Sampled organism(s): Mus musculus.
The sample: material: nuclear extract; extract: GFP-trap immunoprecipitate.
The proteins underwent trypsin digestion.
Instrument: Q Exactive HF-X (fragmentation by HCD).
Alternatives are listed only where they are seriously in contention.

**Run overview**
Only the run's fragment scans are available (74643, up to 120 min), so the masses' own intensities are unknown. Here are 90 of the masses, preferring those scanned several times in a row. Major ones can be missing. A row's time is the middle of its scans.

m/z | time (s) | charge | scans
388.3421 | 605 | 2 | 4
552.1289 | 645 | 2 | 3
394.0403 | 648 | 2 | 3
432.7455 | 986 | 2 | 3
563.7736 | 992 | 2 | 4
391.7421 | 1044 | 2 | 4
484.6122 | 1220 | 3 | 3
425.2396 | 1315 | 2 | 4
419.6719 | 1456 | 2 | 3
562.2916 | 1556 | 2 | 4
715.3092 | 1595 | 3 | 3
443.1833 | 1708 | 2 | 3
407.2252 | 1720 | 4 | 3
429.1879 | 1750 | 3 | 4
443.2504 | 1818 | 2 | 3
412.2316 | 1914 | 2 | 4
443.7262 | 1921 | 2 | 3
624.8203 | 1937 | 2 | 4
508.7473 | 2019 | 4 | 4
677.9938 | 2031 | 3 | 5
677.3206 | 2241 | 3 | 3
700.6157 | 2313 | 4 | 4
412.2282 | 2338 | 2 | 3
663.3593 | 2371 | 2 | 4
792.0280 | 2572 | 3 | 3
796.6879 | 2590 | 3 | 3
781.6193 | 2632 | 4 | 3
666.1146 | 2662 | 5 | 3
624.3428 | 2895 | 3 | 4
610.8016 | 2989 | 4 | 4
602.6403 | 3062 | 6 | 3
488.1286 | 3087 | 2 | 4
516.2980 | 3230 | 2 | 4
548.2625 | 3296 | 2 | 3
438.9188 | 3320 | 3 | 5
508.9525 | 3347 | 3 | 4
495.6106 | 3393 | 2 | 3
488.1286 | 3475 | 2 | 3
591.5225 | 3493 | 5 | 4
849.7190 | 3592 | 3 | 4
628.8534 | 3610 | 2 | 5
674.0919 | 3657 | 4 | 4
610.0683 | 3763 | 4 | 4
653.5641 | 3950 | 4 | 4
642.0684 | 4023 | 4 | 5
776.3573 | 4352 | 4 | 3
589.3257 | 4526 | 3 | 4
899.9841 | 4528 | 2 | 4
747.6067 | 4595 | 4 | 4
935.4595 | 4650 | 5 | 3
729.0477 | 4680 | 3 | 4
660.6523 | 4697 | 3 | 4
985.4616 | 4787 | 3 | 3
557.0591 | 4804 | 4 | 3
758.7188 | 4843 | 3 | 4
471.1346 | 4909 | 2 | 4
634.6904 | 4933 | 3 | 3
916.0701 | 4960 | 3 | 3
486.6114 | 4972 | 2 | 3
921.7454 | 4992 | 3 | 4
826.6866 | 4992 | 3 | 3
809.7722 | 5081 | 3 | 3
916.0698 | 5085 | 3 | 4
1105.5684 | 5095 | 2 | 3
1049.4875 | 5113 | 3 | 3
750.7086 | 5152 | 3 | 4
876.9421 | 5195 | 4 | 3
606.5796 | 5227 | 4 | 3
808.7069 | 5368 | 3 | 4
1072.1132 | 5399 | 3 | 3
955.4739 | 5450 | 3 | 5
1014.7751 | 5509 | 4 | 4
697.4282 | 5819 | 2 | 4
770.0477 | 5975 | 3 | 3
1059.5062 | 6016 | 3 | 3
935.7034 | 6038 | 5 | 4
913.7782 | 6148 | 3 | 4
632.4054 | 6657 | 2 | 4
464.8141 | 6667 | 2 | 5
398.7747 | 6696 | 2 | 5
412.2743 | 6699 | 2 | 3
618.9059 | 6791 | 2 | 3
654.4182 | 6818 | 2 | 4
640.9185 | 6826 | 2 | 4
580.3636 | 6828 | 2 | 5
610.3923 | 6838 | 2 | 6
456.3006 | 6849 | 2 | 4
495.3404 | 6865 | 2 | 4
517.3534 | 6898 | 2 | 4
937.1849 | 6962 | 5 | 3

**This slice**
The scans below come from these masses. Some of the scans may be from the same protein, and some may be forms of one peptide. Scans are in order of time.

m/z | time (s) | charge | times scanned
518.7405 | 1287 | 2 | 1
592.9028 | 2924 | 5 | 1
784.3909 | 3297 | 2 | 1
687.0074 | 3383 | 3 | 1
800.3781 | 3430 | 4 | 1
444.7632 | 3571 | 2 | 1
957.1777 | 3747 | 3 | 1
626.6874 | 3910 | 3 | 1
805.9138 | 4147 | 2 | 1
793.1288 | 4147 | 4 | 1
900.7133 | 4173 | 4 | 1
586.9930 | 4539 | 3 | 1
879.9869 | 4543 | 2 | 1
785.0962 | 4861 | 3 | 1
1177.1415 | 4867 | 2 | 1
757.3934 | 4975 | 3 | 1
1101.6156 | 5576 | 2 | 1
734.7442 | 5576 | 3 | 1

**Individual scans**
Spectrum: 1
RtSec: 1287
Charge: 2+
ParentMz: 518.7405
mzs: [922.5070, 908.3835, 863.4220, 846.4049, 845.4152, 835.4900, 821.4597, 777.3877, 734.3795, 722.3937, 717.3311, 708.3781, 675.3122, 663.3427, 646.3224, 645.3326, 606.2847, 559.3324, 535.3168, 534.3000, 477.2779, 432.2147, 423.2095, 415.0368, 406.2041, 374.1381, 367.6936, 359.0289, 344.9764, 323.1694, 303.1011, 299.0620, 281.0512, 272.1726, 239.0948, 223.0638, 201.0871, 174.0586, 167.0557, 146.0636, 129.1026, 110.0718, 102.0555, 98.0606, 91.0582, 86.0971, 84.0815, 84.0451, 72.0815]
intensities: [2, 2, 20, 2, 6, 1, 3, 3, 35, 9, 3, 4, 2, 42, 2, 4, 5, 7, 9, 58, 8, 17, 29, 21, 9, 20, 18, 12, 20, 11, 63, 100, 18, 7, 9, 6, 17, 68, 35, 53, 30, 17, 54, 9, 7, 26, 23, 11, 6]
Annotated peaks: 174.0586: b1, 303.1011: b2, 534.3000: y5, 102.0555: immonium E, 146.0636: a1, 663.3427: y6, 734.3795: y7, 129.1026: y1-18, 423.2095: y8-18(2+), 84.0815: immonium K-17, 374.1381: b3, 863.4220: y8, 367.6936: y7(2+), 201.0871: int EA, 432.2147: y8(2+), 323.1694: y6-18(2+), 84.0451: immonium E-18, 477.2779: y4, 845.4152: y8-18, 645.3326: y6-18, 646.3224: y6-17
Peptide matches:
1. [Acetyl]-MEAEGSSRK (99%)

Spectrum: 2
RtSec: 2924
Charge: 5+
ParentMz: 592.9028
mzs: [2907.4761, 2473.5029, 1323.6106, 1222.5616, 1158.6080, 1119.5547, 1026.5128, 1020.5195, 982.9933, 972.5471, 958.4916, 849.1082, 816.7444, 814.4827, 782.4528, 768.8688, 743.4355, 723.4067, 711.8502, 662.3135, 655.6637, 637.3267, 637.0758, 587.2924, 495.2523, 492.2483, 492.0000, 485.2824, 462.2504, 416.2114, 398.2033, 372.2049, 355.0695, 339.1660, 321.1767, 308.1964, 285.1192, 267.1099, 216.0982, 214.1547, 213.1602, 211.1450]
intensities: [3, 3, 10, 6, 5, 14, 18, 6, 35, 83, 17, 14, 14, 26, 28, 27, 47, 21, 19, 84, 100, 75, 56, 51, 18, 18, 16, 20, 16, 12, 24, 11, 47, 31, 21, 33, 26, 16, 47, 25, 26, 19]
Annotated peaks: 655.6637: y18(3+), 216.0982: b2, 982.9933: y18(2+), 308.1964: int LPP, 285.1192: b3-18, 398.2033: b4-18, 321.1767: y3, 723.4067: b7, 1026.5128: y19(2+), 495.2523: b5-18, 958.4916: y9, 849.1082: y23(3+), 1119.5547: y20(2+), 816.7444: y22(3+), 416.2114: b4, 372.2049: y7(2+), 1158.6080: y11
Peptide matches:
1. NTSLPPLWSPEAERSHSLSQHTAISSK (90%)

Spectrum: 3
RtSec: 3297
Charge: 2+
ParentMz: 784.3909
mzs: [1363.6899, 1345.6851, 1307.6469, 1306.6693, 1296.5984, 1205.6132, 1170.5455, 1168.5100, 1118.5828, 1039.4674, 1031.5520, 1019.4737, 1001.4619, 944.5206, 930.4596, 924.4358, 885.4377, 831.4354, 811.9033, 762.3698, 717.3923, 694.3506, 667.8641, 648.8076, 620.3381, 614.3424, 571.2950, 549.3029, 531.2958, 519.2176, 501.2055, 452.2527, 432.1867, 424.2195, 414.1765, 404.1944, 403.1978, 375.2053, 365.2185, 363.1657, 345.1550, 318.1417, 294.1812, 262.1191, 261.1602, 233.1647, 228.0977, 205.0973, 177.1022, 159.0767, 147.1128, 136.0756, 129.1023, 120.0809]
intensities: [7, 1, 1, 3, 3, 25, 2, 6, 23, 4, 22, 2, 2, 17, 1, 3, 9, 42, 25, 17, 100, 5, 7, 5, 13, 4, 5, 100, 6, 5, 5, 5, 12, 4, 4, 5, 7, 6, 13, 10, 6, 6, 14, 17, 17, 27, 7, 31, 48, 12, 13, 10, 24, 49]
Annotated peaks: 549.3029: y5, 717.3923: y7, 120.0809: immonium F, 177.1022: a2, 831.4354: y8, 205.0973: b2, 1205.6132: y12, 129.1023: y1-18, 1118.5828: y11, 1031.5520: y10, 262.1191: b3, 944.5206: y9, 294.1812: y2, 365.2185: y3, 147.1128: y1, 620.3381: y6, 432.1867: b5-18, 159.0767: int GT, 363.1657: b4, 403.1978: int PSAF, 1363.6899: y14, 345.1550: b4-18, 531.2958: y5-18, 452.2527: y4, 519.2176: b6-18, 424.2195: int PAPSA, 1306.6693: y13, 1001.4619: b11-18, 1019.4737: b11, 1345.6851: y14-18
Peptide matches:
1. GFGTSSSLNPAPSAFK (99%)

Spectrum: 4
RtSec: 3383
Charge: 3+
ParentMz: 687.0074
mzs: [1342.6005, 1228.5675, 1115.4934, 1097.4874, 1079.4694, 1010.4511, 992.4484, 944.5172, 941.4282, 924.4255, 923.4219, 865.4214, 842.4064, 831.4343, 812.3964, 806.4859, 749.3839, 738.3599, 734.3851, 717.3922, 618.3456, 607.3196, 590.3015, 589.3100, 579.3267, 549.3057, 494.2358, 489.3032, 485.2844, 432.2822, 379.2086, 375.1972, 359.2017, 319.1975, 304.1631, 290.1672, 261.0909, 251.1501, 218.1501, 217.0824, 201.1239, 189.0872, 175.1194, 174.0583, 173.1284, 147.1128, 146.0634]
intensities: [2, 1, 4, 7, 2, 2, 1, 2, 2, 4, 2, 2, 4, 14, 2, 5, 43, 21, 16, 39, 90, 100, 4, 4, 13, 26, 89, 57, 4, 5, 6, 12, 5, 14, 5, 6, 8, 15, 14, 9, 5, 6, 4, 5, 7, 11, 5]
Relative to scan 3, this peptide measures about 491.23 Da heavier. Shared peaks include that scan's y1, y5, y7, y8 and y9.
Annotated peaks: 717.3922: y7, 549.3057: y5, 831.4343: y8, 147.1128: y1, 217.0824: b2, 1097.4874: b11-18, 189.0872: a2, 359.2017: y7(2+), 924.4255: b9-17, 1115.4934: b11, 941.4282: b9, 1010.4511: b10-18, 944.5172: y9, 923.4219: b9-18, 1228.5675: b12
Peptide matches:
1. SEFKGFGTSSSLNPAPSAFK (90%)

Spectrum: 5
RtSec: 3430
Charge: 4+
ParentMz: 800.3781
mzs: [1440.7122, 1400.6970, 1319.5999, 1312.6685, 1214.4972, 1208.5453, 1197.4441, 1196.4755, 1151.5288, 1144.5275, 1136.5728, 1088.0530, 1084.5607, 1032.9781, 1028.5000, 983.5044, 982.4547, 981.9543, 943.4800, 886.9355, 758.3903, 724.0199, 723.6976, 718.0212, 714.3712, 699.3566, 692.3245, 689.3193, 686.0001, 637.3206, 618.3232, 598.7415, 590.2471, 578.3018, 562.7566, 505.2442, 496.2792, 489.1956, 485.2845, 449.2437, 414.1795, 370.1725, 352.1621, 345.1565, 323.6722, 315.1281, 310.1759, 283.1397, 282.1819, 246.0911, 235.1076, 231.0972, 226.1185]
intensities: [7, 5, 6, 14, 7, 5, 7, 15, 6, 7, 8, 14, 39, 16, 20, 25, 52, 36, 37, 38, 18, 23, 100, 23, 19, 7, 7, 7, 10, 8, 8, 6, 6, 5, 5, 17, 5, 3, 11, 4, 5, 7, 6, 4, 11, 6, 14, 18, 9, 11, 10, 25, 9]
Annotated peaks: 1084.5607: y10, 886.9355: y17(2+), 943.4800: y18(2+), 983.5044: y9, 231.0972: b2, 1196.4755: b12-18, 1312.6685: y12, 699.3566: y6, 1197.4441: b12-17, 1440.7122: y13, 1214.4972: b12, 315.1281: int AQD
Peptide matches:
1. TEFSGSNSSSETVLSSSAQDITAVNSSSYKK (90%)

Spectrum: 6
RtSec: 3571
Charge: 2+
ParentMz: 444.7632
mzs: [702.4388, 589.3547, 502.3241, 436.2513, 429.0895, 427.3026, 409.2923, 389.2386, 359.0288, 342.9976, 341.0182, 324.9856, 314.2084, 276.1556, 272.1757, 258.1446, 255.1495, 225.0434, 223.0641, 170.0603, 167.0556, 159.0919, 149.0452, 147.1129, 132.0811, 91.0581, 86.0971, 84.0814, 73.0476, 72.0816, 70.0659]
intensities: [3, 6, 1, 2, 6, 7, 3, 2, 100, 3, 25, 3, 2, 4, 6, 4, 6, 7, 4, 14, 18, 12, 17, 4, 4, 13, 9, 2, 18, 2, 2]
Annotated peaks: 159.0919: immonium W, 86.0971: immonium L/I, 272.1757: a2, 589.3547: y5, 276.1556: y2, 147.1129: y1, 258.1446: y2-18, 702.4388: y6, 389.2386: y3, 84.0814: immonium K-17, 436.2513: parent-17(2+), 502.3241: y4
Peptide matches:
1. WLSLIEK (99%)

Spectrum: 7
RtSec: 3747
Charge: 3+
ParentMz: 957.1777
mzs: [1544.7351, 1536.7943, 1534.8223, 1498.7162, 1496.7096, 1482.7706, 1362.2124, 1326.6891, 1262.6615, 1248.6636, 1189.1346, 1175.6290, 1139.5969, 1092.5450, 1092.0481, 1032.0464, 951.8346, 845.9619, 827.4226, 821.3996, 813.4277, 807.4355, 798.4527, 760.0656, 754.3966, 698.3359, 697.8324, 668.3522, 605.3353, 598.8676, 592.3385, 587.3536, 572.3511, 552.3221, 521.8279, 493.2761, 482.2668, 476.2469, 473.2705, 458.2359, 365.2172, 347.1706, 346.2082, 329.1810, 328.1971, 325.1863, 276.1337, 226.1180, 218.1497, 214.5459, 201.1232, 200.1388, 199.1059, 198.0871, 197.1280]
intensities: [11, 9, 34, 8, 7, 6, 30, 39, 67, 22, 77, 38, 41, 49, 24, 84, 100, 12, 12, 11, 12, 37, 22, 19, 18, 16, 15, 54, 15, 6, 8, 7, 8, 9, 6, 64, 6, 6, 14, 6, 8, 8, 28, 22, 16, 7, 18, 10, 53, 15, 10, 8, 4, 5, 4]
Annotated peaks: 1032.0464: b20(2+), 1189.1346: b23(2+), 1262.6615: b24(2+), 493.2761: y4, 668.3522: y12(2+), 218.1497: y2, 1139.5969: b22(2+), 1326.6891: b25(2+), 807.4355: y7, 1534.8223: b15, 1362.2124: b26(2+), 346.2082: y3, 798.4527: b8, 329.1810: y3-17, 276.1337: int FQ, 328.1971: y3-18, 605.3353: b12(2+), 845.9619: b16(2+), 201.1232: y2-17, 200.1388: y2-18, 592.3385: y5, 347.1706: int FQA, 325.1863: int PLN, 476.2469: y4-17
Peptide matches:
1. RIPSAVSSPLNSPLDRSGIDNTVFQAK (90%)

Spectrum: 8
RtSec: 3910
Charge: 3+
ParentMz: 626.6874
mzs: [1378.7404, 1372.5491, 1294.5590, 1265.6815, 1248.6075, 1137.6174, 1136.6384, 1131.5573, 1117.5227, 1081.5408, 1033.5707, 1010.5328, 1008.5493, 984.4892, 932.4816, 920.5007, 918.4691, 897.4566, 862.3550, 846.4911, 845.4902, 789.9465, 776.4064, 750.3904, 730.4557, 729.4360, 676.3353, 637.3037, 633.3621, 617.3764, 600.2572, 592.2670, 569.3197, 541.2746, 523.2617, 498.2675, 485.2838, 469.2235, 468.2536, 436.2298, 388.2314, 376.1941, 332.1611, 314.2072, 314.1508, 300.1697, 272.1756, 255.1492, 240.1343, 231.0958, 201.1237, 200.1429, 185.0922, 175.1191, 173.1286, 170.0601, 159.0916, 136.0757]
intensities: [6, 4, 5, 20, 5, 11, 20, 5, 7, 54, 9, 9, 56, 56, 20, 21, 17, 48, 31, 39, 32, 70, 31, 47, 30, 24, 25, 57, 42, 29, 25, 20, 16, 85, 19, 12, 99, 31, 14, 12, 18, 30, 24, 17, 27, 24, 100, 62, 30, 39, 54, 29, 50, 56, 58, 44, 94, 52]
Annotated peaks: 272.1756: a2, 159.0916: immonium W, 789.9465: y13(2+), 1008.5493: y8, 136.0757: immonium Y, 846.4911: y14(2+), 845.4902: y7, 730.4557: y6, 617.3764: y5, 200.1429: y3-17(2+), 300.1697: b2, 1136.6384: y9, 1265.6815: y10, 314.2072: int LSL, 1033.5707: b8, 1131.5573: b9-17
Peptide matches:
1. WLSLIEKYDLSNLRK (99%)

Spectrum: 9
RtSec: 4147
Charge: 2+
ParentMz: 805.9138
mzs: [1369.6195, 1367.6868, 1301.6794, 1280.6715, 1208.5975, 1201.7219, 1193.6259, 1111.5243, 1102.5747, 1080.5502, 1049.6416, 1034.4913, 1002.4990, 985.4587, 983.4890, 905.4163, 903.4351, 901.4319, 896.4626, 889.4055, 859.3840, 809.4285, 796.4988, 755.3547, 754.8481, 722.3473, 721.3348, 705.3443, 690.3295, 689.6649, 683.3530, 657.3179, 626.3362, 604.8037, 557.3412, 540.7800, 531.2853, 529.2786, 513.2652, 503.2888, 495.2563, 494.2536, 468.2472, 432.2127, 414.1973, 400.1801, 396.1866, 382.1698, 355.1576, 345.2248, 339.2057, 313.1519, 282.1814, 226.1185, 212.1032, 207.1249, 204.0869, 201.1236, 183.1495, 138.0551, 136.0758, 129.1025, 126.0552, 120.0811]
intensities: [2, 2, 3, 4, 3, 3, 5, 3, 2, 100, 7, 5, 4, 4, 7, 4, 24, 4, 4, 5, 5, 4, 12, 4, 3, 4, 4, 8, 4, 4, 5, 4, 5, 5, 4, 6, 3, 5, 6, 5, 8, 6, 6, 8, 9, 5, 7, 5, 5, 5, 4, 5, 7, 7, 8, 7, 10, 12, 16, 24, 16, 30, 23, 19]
Annotated peaks: 1080.5502: y10, 129.1025: a2, 120.0811: immonium F, 226.1185: b3-18, 983.4890: y9, 513.2652: b6-18, 540.7800: y10(2+), 313.1519: b4-18, 1193.6259: y11, 400.1801: b5-18, 345.2248: y3, 896.4626: y8, 809.4285: y7, 1280.6715: y12, 531.2853: b6, 1367.6868: y13
Peptide matches:
1. VGSSSLPSSSMFVLGR (99%)

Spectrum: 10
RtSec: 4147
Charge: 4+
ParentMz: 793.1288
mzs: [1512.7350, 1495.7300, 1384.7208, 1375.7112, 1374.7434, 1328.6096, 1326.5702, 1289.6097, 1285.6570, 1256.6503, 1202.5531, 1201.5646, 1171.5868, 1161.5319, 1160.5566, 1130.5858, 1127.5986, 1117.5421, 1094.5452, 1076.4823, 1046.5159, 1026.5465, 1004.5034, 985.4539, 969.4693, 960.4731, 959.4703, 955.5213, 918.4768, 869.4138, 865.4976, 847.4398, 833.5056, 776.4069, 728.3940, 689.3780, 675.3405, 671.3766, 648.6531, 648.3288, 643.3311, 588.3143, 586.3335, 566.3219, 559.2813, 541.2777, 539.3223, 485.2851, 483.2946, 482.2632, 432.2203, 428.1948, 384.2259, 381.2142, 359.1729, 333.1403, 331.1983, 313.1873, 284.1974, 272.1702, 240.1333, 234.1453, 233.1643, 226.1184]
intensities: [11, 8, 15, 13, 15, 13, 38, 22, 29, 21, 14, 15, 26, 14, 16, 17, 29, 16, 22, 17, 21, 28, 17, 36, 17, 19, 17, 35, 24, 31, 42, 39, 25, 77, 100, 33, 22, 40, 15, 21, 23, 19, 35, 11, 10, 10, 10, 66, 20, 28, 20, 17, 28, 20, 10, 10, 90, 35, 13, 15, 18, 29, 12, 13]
Annotated peaks: 1326.5702: b11, 1285.6570: y16, 1171.5868: y15-17, 643.3311: y16(2+), 675.3405: y9, 1046.5159: y13, 432.2203: y6, 588.3143: y8, 1076.4823: b9, 1117.5421: y14, 1512.7350: y31-17(2+), 559.2813: y14(2+)
Peptide matches:
1. QNREQESGFSYPNFSIPAANGLSSGVGGGGGK (90%)

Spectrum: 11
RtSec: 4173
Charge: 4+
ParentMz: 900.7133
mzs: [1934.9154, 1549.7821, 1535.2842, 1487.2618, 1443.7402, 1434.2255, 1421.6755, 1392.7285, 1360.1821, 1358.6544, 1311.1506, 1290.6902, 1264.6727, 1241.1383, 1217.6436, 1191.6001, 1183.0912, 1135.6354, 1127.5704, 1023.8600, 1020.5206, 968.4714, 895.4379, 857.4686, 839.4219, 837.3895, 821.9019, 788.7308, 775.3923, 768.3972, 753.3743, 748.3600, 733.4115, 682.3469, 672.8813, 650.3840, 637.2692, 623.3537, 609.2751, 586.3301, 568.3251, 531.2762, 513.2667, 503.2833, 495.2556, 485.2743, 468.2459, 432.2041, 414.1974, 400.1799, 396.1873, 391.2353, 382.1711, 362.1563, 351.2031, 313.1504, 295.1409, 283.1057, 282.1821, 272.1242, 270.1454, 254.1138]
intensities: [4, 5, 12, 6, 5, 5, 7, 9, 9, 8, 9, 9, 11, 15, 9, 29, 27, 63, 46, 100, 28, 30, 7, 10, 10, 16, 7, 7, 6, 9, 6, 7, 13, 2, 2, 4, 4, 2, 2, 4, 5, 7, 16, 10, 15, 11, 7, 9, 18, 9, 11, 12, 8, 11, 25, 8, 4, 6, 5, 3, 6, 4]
Annotated peaks: 1023.8600: y28(3+), 1135.6354: y11, 351.2031: y3, 513.2667: b6-18, 1535.2842: y28(2+), 1264.6727: y12, 503.2833: a6, 1392.7285: y13, 1290.6902: y23(2+), 400.1799: b5-18, 313.1504: b4-18, 531.2762: b6, 1434.2255: y26-18(2+), 282.1821: y5(2+), 568.3251: y11(2+), 637.2692: int PSSSMF, 1934.9154: b19-17, 650.3840: y6, 254.1138: int PSS-18, 272.1242: int PSS
Peptide matches:
1. VGSSSLPSSSMFVLGRTEEKQQEPVTSTSLVFGK (60%)

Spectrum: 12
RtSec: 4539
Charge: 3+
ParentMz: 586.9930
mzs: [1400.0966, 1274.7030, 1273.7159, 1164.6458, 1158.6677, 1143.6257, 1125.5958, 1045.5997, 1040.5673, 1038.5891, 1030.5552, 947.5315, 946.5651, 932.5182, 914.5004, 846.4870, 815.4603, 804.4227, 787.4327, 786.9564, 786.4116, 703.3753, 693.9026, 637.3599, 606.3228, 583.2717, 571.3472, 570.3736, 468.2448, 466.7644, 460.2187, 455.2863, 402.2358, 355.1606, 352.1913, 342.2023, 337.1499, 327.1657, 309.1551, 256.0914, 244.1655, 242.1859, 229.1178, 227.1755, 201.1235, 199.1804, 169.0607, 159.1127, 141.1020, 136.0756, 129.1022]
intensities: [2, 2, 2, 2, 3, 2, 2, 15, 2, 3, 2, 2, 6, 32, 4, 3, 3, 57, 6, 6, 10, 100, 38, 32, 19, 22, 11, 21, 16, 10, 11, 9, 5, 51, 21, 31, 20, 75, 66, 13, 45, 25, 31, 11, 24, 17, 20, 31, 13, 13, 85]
Annotated peaks: 703.3753: y7, 129.1022: y1-18, 804.4227: y8, 355.1606: b4-18, 244.1655: y2, 693.9026: y13(2+), 932.5182: y9, 637.3599: y12(2+), 342.2023: int LDI, 229.1178: int LD, 242.1859: int LK, 201.1235: int LD-28, 583.2717: b6-18, 352.1913: y7(2+), 169.0607: b2-18, 606.3228: y6, 199.1804: int IL-28, 468.2448: b5-18, 1045.5997: y10, 256.0914: b3-18, 460.2187: int PGFAS, 227.1755: int IL, 466.7644: y9(2+), 786.4116: y8-18, 455.2863: int LDIL, 786.9564: y15(2+), 402.2358: y4, 914.5004: y9-18, 1038.5891: b10-18, 815.4603: y16(2+), 1273.7159: y12
Peptide matches:
1. EGSVLDILKTPGFASPK (99%)

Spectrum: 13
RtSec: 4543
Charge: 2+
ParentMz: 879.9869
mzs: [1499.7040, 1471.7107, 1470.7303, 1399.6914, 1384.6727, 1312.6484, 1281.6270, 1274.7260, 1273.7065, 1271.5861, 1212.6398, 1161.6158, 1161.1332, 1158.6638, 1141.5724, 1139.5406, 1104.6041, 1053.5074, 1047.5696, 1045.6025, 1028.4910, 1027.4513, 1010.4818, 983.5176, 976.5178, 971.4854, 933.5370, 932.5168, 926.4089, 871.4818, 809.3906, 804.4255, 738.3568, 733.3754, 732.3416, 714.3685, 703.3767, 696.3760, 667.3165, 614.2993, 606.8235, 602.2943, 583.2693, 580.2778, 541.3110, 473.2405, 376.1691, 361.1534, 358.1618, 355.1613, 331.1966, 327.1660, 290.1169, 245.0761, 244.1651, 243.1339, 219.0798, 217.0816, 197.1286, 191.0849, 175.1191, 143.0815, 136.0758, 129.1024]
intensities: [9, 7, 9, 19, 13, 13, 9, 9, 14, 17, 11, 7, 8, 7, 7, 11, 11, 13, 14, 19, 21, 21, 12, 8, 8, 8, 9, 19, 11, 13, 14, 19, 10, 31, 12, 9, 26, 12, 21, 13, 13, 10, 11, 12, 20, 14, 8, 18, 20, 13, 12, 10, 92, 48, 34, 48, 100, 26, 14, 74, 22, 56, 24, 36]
The same neutral mass as scan 12, in a different charge state and at about the same time. Recurring here: scan 12's y2, y7, y8, y9, y10 and y12.
Annotated peaks: 129.1024: y1-18, 244.1651: y2, 703.3767: y7, 932.5168: y9, 804.4255: y8, 1045.6025: y10, 1273.7065: y12, 355.1613: b4-18, 331.1966: y3, 583.2693: b6-18, 714.3685: b7
Peptide matches:
1. EGSVLDILKTPGFASPK (90%)
Likely interfering peptide: SMAASGNLGHTPFLDEL [z=2] - 219.0798: b2, 290.1169: b3, 361.1534: b4, 376.1691: y3, 733.3754: y6, 926.4089: b10, 971.4854: y8, 1271.5861: b13, 1312.6484: y12, 1384.6727: b14, 1399.6914: y13

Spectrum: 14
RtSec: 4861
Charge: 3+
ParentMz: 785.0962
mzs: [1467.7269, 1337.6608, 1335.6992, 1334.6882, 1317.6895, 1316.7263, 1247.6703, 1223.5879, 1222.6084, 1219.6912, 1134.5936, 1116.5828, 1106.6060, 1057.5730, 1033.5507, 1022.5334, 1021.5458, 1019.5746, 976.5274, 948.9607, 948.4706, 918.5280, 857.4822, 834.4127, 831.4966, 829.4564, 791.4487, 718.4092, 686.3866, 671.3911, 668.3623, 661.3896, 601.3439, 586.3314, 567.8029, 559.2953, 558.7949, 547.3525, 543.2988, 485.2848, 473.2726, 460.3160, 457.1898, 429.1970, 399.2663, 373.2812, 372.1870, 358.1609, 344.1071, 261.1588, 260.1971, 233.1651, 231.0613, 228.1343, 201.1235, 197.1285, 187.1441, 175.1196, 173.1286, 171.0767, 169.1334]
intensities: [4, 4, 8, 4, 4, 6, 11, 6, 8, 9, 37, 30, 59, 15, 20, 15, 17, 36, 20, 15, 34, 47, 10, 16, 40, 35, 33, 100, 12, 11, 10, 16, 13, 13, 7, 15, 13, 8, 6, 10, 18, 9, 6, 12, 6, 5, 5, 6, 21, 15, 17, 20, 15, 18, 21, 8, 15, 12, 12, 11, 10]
Annotated peaks: 718.4092: y7, 1106.6060: y11, 918.5280: y9, 831.4966: y8, 1134.5936: b11, 1019.5746: y10, 829.4564: b8, 1116.5828: b11-18, 201.1235: int LS, 1033.5507: b10, 976.5274: b9, 228.1343: int NL, 260.1971: y2, 661.3896: y6, 559.2953: b11-17(2+), 187.1441: y3(2+), 601.3439: y12-18(2+), 558.7949: b11-18(2+), 173.1286: int LS-28, 1247.6703: b12, 671.3911: b6, 460.3160: y4, 1219.6912: y12, 547.3525: y5, 567.8029: b11(2+), 373.2812: y3, 372.1870: int SLGN, 1317.6895: b13-17
Peptide matches:
1. KPAFNLSAFGTLSTSLGNSSILK (99%)

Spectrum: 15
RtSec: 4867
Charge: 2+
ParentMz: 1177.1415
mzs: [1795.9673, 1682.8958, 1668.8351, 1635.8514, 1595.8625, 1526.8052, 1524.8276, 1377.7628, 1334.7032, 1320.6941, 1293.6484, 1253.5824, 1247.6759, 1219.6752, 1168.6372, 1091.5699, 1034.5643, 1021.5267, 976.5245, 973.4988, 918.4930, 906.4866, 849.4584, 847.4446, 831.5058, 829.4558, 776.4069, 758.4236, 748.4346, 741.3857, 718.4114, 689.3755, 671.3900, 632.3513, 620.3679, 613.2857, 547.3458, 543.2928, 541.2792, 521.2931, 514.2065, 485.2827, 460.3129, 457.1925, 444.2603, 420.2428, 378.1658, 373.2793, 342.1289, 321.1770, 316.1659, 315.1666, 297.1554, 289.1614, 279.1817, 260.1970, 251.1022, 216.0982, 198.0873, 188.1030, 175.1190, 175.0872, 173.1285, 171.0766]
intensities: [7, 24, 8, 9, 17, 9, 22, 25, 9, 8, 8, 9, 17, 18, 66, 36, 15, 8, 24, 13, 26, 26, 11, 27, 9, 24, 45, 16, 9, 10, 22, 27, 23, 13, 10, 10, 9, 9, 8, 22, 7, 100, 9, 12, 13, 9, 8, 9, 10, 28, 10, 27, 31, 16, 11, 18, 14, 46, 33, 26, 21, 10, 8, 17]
Same neutral mass as scan 14, at another charge and at about the same time. Shared peaks include scan 14's b12, y2, y3, y4, y5, y7, y8 and y12.
Annotated peaks: 1168.6372: parent-17(2+), 297.1554: int NLS-18, 689.3755: y14(2+), 315.1666: int NLS, 1377.7628: y14, 976.5245: b9, 1682.8958: y17, 829.4558: b8, 671.3900: b6, 1524.8276: y15, 718.4114: y7, 260.1970: y2, 1219.6752: y12, 1247.6759: b12, 1595.8625: y16, 758.4236: b7, 444.2603: b4, 279.1817: b3-18, 741.3857: b7-17, 316.1659: int PAF, 543.2928: int PAFNL, 373.2793: y3, 1635.8514: b16, 460.3129: y4, 831.5058: y8, 1334.7032: b13, 547.3458: y5, 541.2792: b5-17, 1795.9673: y18
Peptide matches:
1. KPAFNLSAFGTLSTSLGNSSILK (99%)

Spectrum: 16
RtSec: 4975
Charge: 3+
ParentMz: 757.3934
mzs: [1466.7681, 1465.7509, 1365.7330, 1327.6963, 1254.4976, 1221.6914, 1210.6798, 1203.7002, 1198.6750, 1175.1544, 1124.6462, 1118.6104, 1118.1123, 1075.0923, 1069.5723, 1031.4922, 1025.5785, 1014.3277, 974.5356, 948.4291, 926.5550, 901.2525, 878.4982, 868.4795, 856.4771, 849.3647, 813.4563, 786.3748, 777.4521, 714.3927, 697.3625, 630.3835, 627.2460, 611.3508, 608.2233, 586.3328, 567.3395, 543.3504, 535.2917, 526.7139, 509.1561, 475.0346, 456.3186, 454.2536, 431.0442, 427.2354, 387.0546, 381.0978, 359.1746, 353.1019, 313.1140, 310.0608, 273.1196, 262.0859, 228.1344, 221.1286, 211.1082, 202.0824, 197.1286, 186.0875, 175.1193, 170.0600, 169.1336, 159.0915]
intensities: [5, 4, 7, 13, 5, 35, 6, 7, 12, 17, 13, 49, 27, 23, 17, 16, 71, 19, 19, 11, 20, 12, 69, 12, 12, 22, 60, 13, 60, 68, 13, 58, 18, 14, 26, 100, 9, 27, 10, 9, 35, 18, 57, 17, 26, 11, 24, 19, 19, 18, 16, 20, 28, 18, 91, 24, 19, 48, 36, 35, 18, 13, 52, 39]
Annotated peaks: 228.1344: b2, 1025.5785: y9, 878.4982: y8, 777.4521: y7, 630.3835: y6, 456.3186: y4, 1221.6914: y11, 543.3504: y5, 211.1082: b2-17, 359.1746: b3, 1031.4922: b11-18, 611.3508: y11(2+), 786.3748: b8-18, 1124.6462: y10, 1365.7330: y13
Peptide matches:
1. VQMTSLGSTGSPVFTFSSPIVK (99%)

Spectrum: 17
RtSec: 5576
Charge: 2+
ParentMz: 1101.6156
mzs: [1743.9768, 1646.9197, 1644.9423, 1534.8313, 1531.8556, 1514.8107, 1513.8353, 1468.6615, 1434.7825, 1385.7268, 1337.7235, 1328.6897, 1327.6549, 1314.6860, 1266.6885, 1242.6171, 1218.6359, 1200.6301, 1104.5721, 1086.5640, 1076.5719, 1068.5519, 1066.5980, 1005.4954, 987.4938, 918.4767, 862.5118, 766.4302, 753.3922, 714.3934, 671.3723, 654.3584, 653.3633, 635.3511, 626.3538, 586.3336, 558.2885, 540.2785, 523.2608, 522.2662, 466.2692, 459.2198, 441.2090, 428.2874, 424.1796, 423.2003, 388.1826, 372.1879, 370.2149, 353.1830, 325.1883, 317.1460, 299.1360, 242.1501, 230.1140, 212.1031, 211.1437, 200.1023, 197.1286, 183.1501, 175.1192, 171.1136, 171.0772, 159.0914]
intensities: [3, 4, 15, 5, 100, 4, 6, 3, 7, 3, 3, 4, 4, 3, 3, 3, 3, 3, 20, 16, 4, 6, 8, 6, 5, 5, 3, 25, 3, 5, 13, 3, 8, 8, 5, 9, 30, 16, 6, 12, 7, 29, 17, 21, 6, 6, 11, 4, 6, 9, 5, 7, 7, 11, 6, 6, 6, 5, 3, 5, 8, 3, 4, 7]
Annotated peaks: 1531.8556: y15, 558.2885: b6, 459.2198: b5, 766.4302: y15(2+), 428.2874: y4, 441.2090: b5-18, 540.2785: b6-18, 1644.9423: y16, 671.3723: b7, 242.1501: int AAV, 388.1826: b4, 353.1830: int PPAS, 1066.5980: y10, 653.3633: b7-18, 317.1460: b3, 299.1360: b3-18, 1434.7825: y14, 466.2692: int PPASI, 212.1031: int TQ-18, 230.1140: int TQ, 211.1437: int LP, 1513.8353: y15-18, 183.1501: int LP-28, 200.1023: int QA, 1514.8107: y15-17, 372.1879: int TQAA, 171.0772: b2-18, 171.1136: int AV, 197.1286: int VP, 862.5118: y8
Peptide matches:
1. STQAAVLPPASIGFTFSVPLAK (99%)

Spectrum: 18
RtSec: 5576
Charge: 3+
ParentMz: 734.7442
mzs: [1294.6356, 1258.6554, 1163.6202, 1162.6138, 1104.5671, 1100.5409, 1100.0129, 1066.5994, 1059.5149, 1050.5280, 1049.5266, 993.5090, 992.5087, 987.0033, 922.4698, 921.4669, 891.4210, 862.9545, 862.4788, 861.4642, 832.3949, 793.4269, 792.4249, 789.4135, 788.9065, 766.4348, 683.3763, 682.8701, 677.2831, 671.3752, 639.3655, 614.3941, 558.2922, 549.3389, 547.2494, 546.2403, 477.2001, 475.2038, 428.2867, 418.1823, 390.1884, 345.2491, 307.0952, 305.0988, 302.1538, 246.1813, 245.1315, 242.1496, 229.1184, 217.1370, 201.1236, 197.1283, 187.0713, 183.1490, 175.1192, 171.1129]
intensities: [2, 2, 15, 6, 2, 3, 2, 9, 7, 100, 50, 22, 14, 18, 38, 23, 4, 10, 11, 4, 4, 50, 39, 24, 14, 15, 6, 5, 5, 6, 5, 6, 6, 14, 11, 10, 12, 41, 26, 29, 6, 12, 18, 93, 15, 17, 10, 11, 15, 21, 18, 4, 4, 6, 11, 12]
Same neutral mass as scan 17, at another charge and at about the same time. Recurring here: that scan's b6, b7, y4, y10 and y15(2+).
Annotated peaks: 428.2867: y4, 201.1236: y2-17, 766.4348: y15(2+), 1066.5994: y10, 558.2922: b6, 614.3941: y6, 671.3752: b7
Peptide matches:
1. STQAAVLPPASIGFTFSVPLAK (60%)

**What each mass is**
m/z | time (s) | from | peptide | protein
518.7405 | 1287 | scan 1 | [Acetyl]-MEAEGSSRK | Rhox5
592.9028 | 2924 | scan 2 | NTSLPPLWSPEAERSHSLSQHTAISSK | Nup153
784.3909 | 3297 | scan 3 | GFGTSSSLNPAPSAFK | Nup153
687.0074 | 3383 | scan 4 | SEFKGFGTSSSLNPAPSAFK | Nup153
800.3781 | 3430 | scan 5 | TEFSGSNSSSETVLSSSAQDITAVNSSSYKK | Nup153
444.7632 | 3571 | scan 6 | WLSLIEK | Fbxo15 (or a close relative)
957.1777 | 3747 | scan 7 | RIPSAVSSPLNSPLDRSGIDNTVFQAK | Nup153
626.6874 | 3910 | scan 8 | WLSLIEKYDLSNLRK | Fbxo15
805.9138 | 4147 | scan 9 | VGSSSLPSSSMFVLGR | Nup153
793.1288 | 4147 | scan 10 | QNREQESGFSYPNFSIPAANGLSSGVGGGGGK | Nup153
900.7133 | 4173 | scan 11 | VGSSSLPSSSMFVLGRTEEKQQEPVTSTSLVFGK (uncertain) | Nup153, if the peptide is right
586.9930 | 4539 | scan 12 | EGSVLDILKTPGFASPK | Nup153
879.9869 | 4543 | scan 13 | EGSVLDILKTPGFASPK | Nup153
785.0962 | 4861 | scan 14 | KPAFNLSAFGTLSTSLGNSSILK | Nup153
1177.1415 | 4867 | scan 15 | KPAFNLSAFGTLSTSLGNSSILK | Nup153
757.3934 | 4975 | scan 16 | VQMTSLGSTGSPVFTFSSPIVK | Nup153
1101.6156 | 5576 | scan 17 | STQAAVLPPASIGFTFSVPLAK | Nup153
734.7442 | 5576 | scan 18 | STQAAVLPPASIGFTFSVPLAK (uncertain) | Nup153, if the peptide is right

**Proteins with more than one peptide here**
- Scans 2, 3, 4, 5, 7, 9, 10, 12, 13, 14, 15, 16 and 17: 11 peptides of Nuclear pore complex protein Nup153 (Nup153, E9Q3G8). These scans cover residues 202-251, 328-354, 416-447, 510-584, 601-617, 874-893 and 1076-1091 of its 1462 residues. Scans 11 and 18 may belong here too.
- Scans 6 and 8: 2 peptides of F-box only protein 15 (Fbxo15, Q9QZN0). These scans cover residues 189-203 of its 433 residues. 1 of the peptides could also come from a close relative.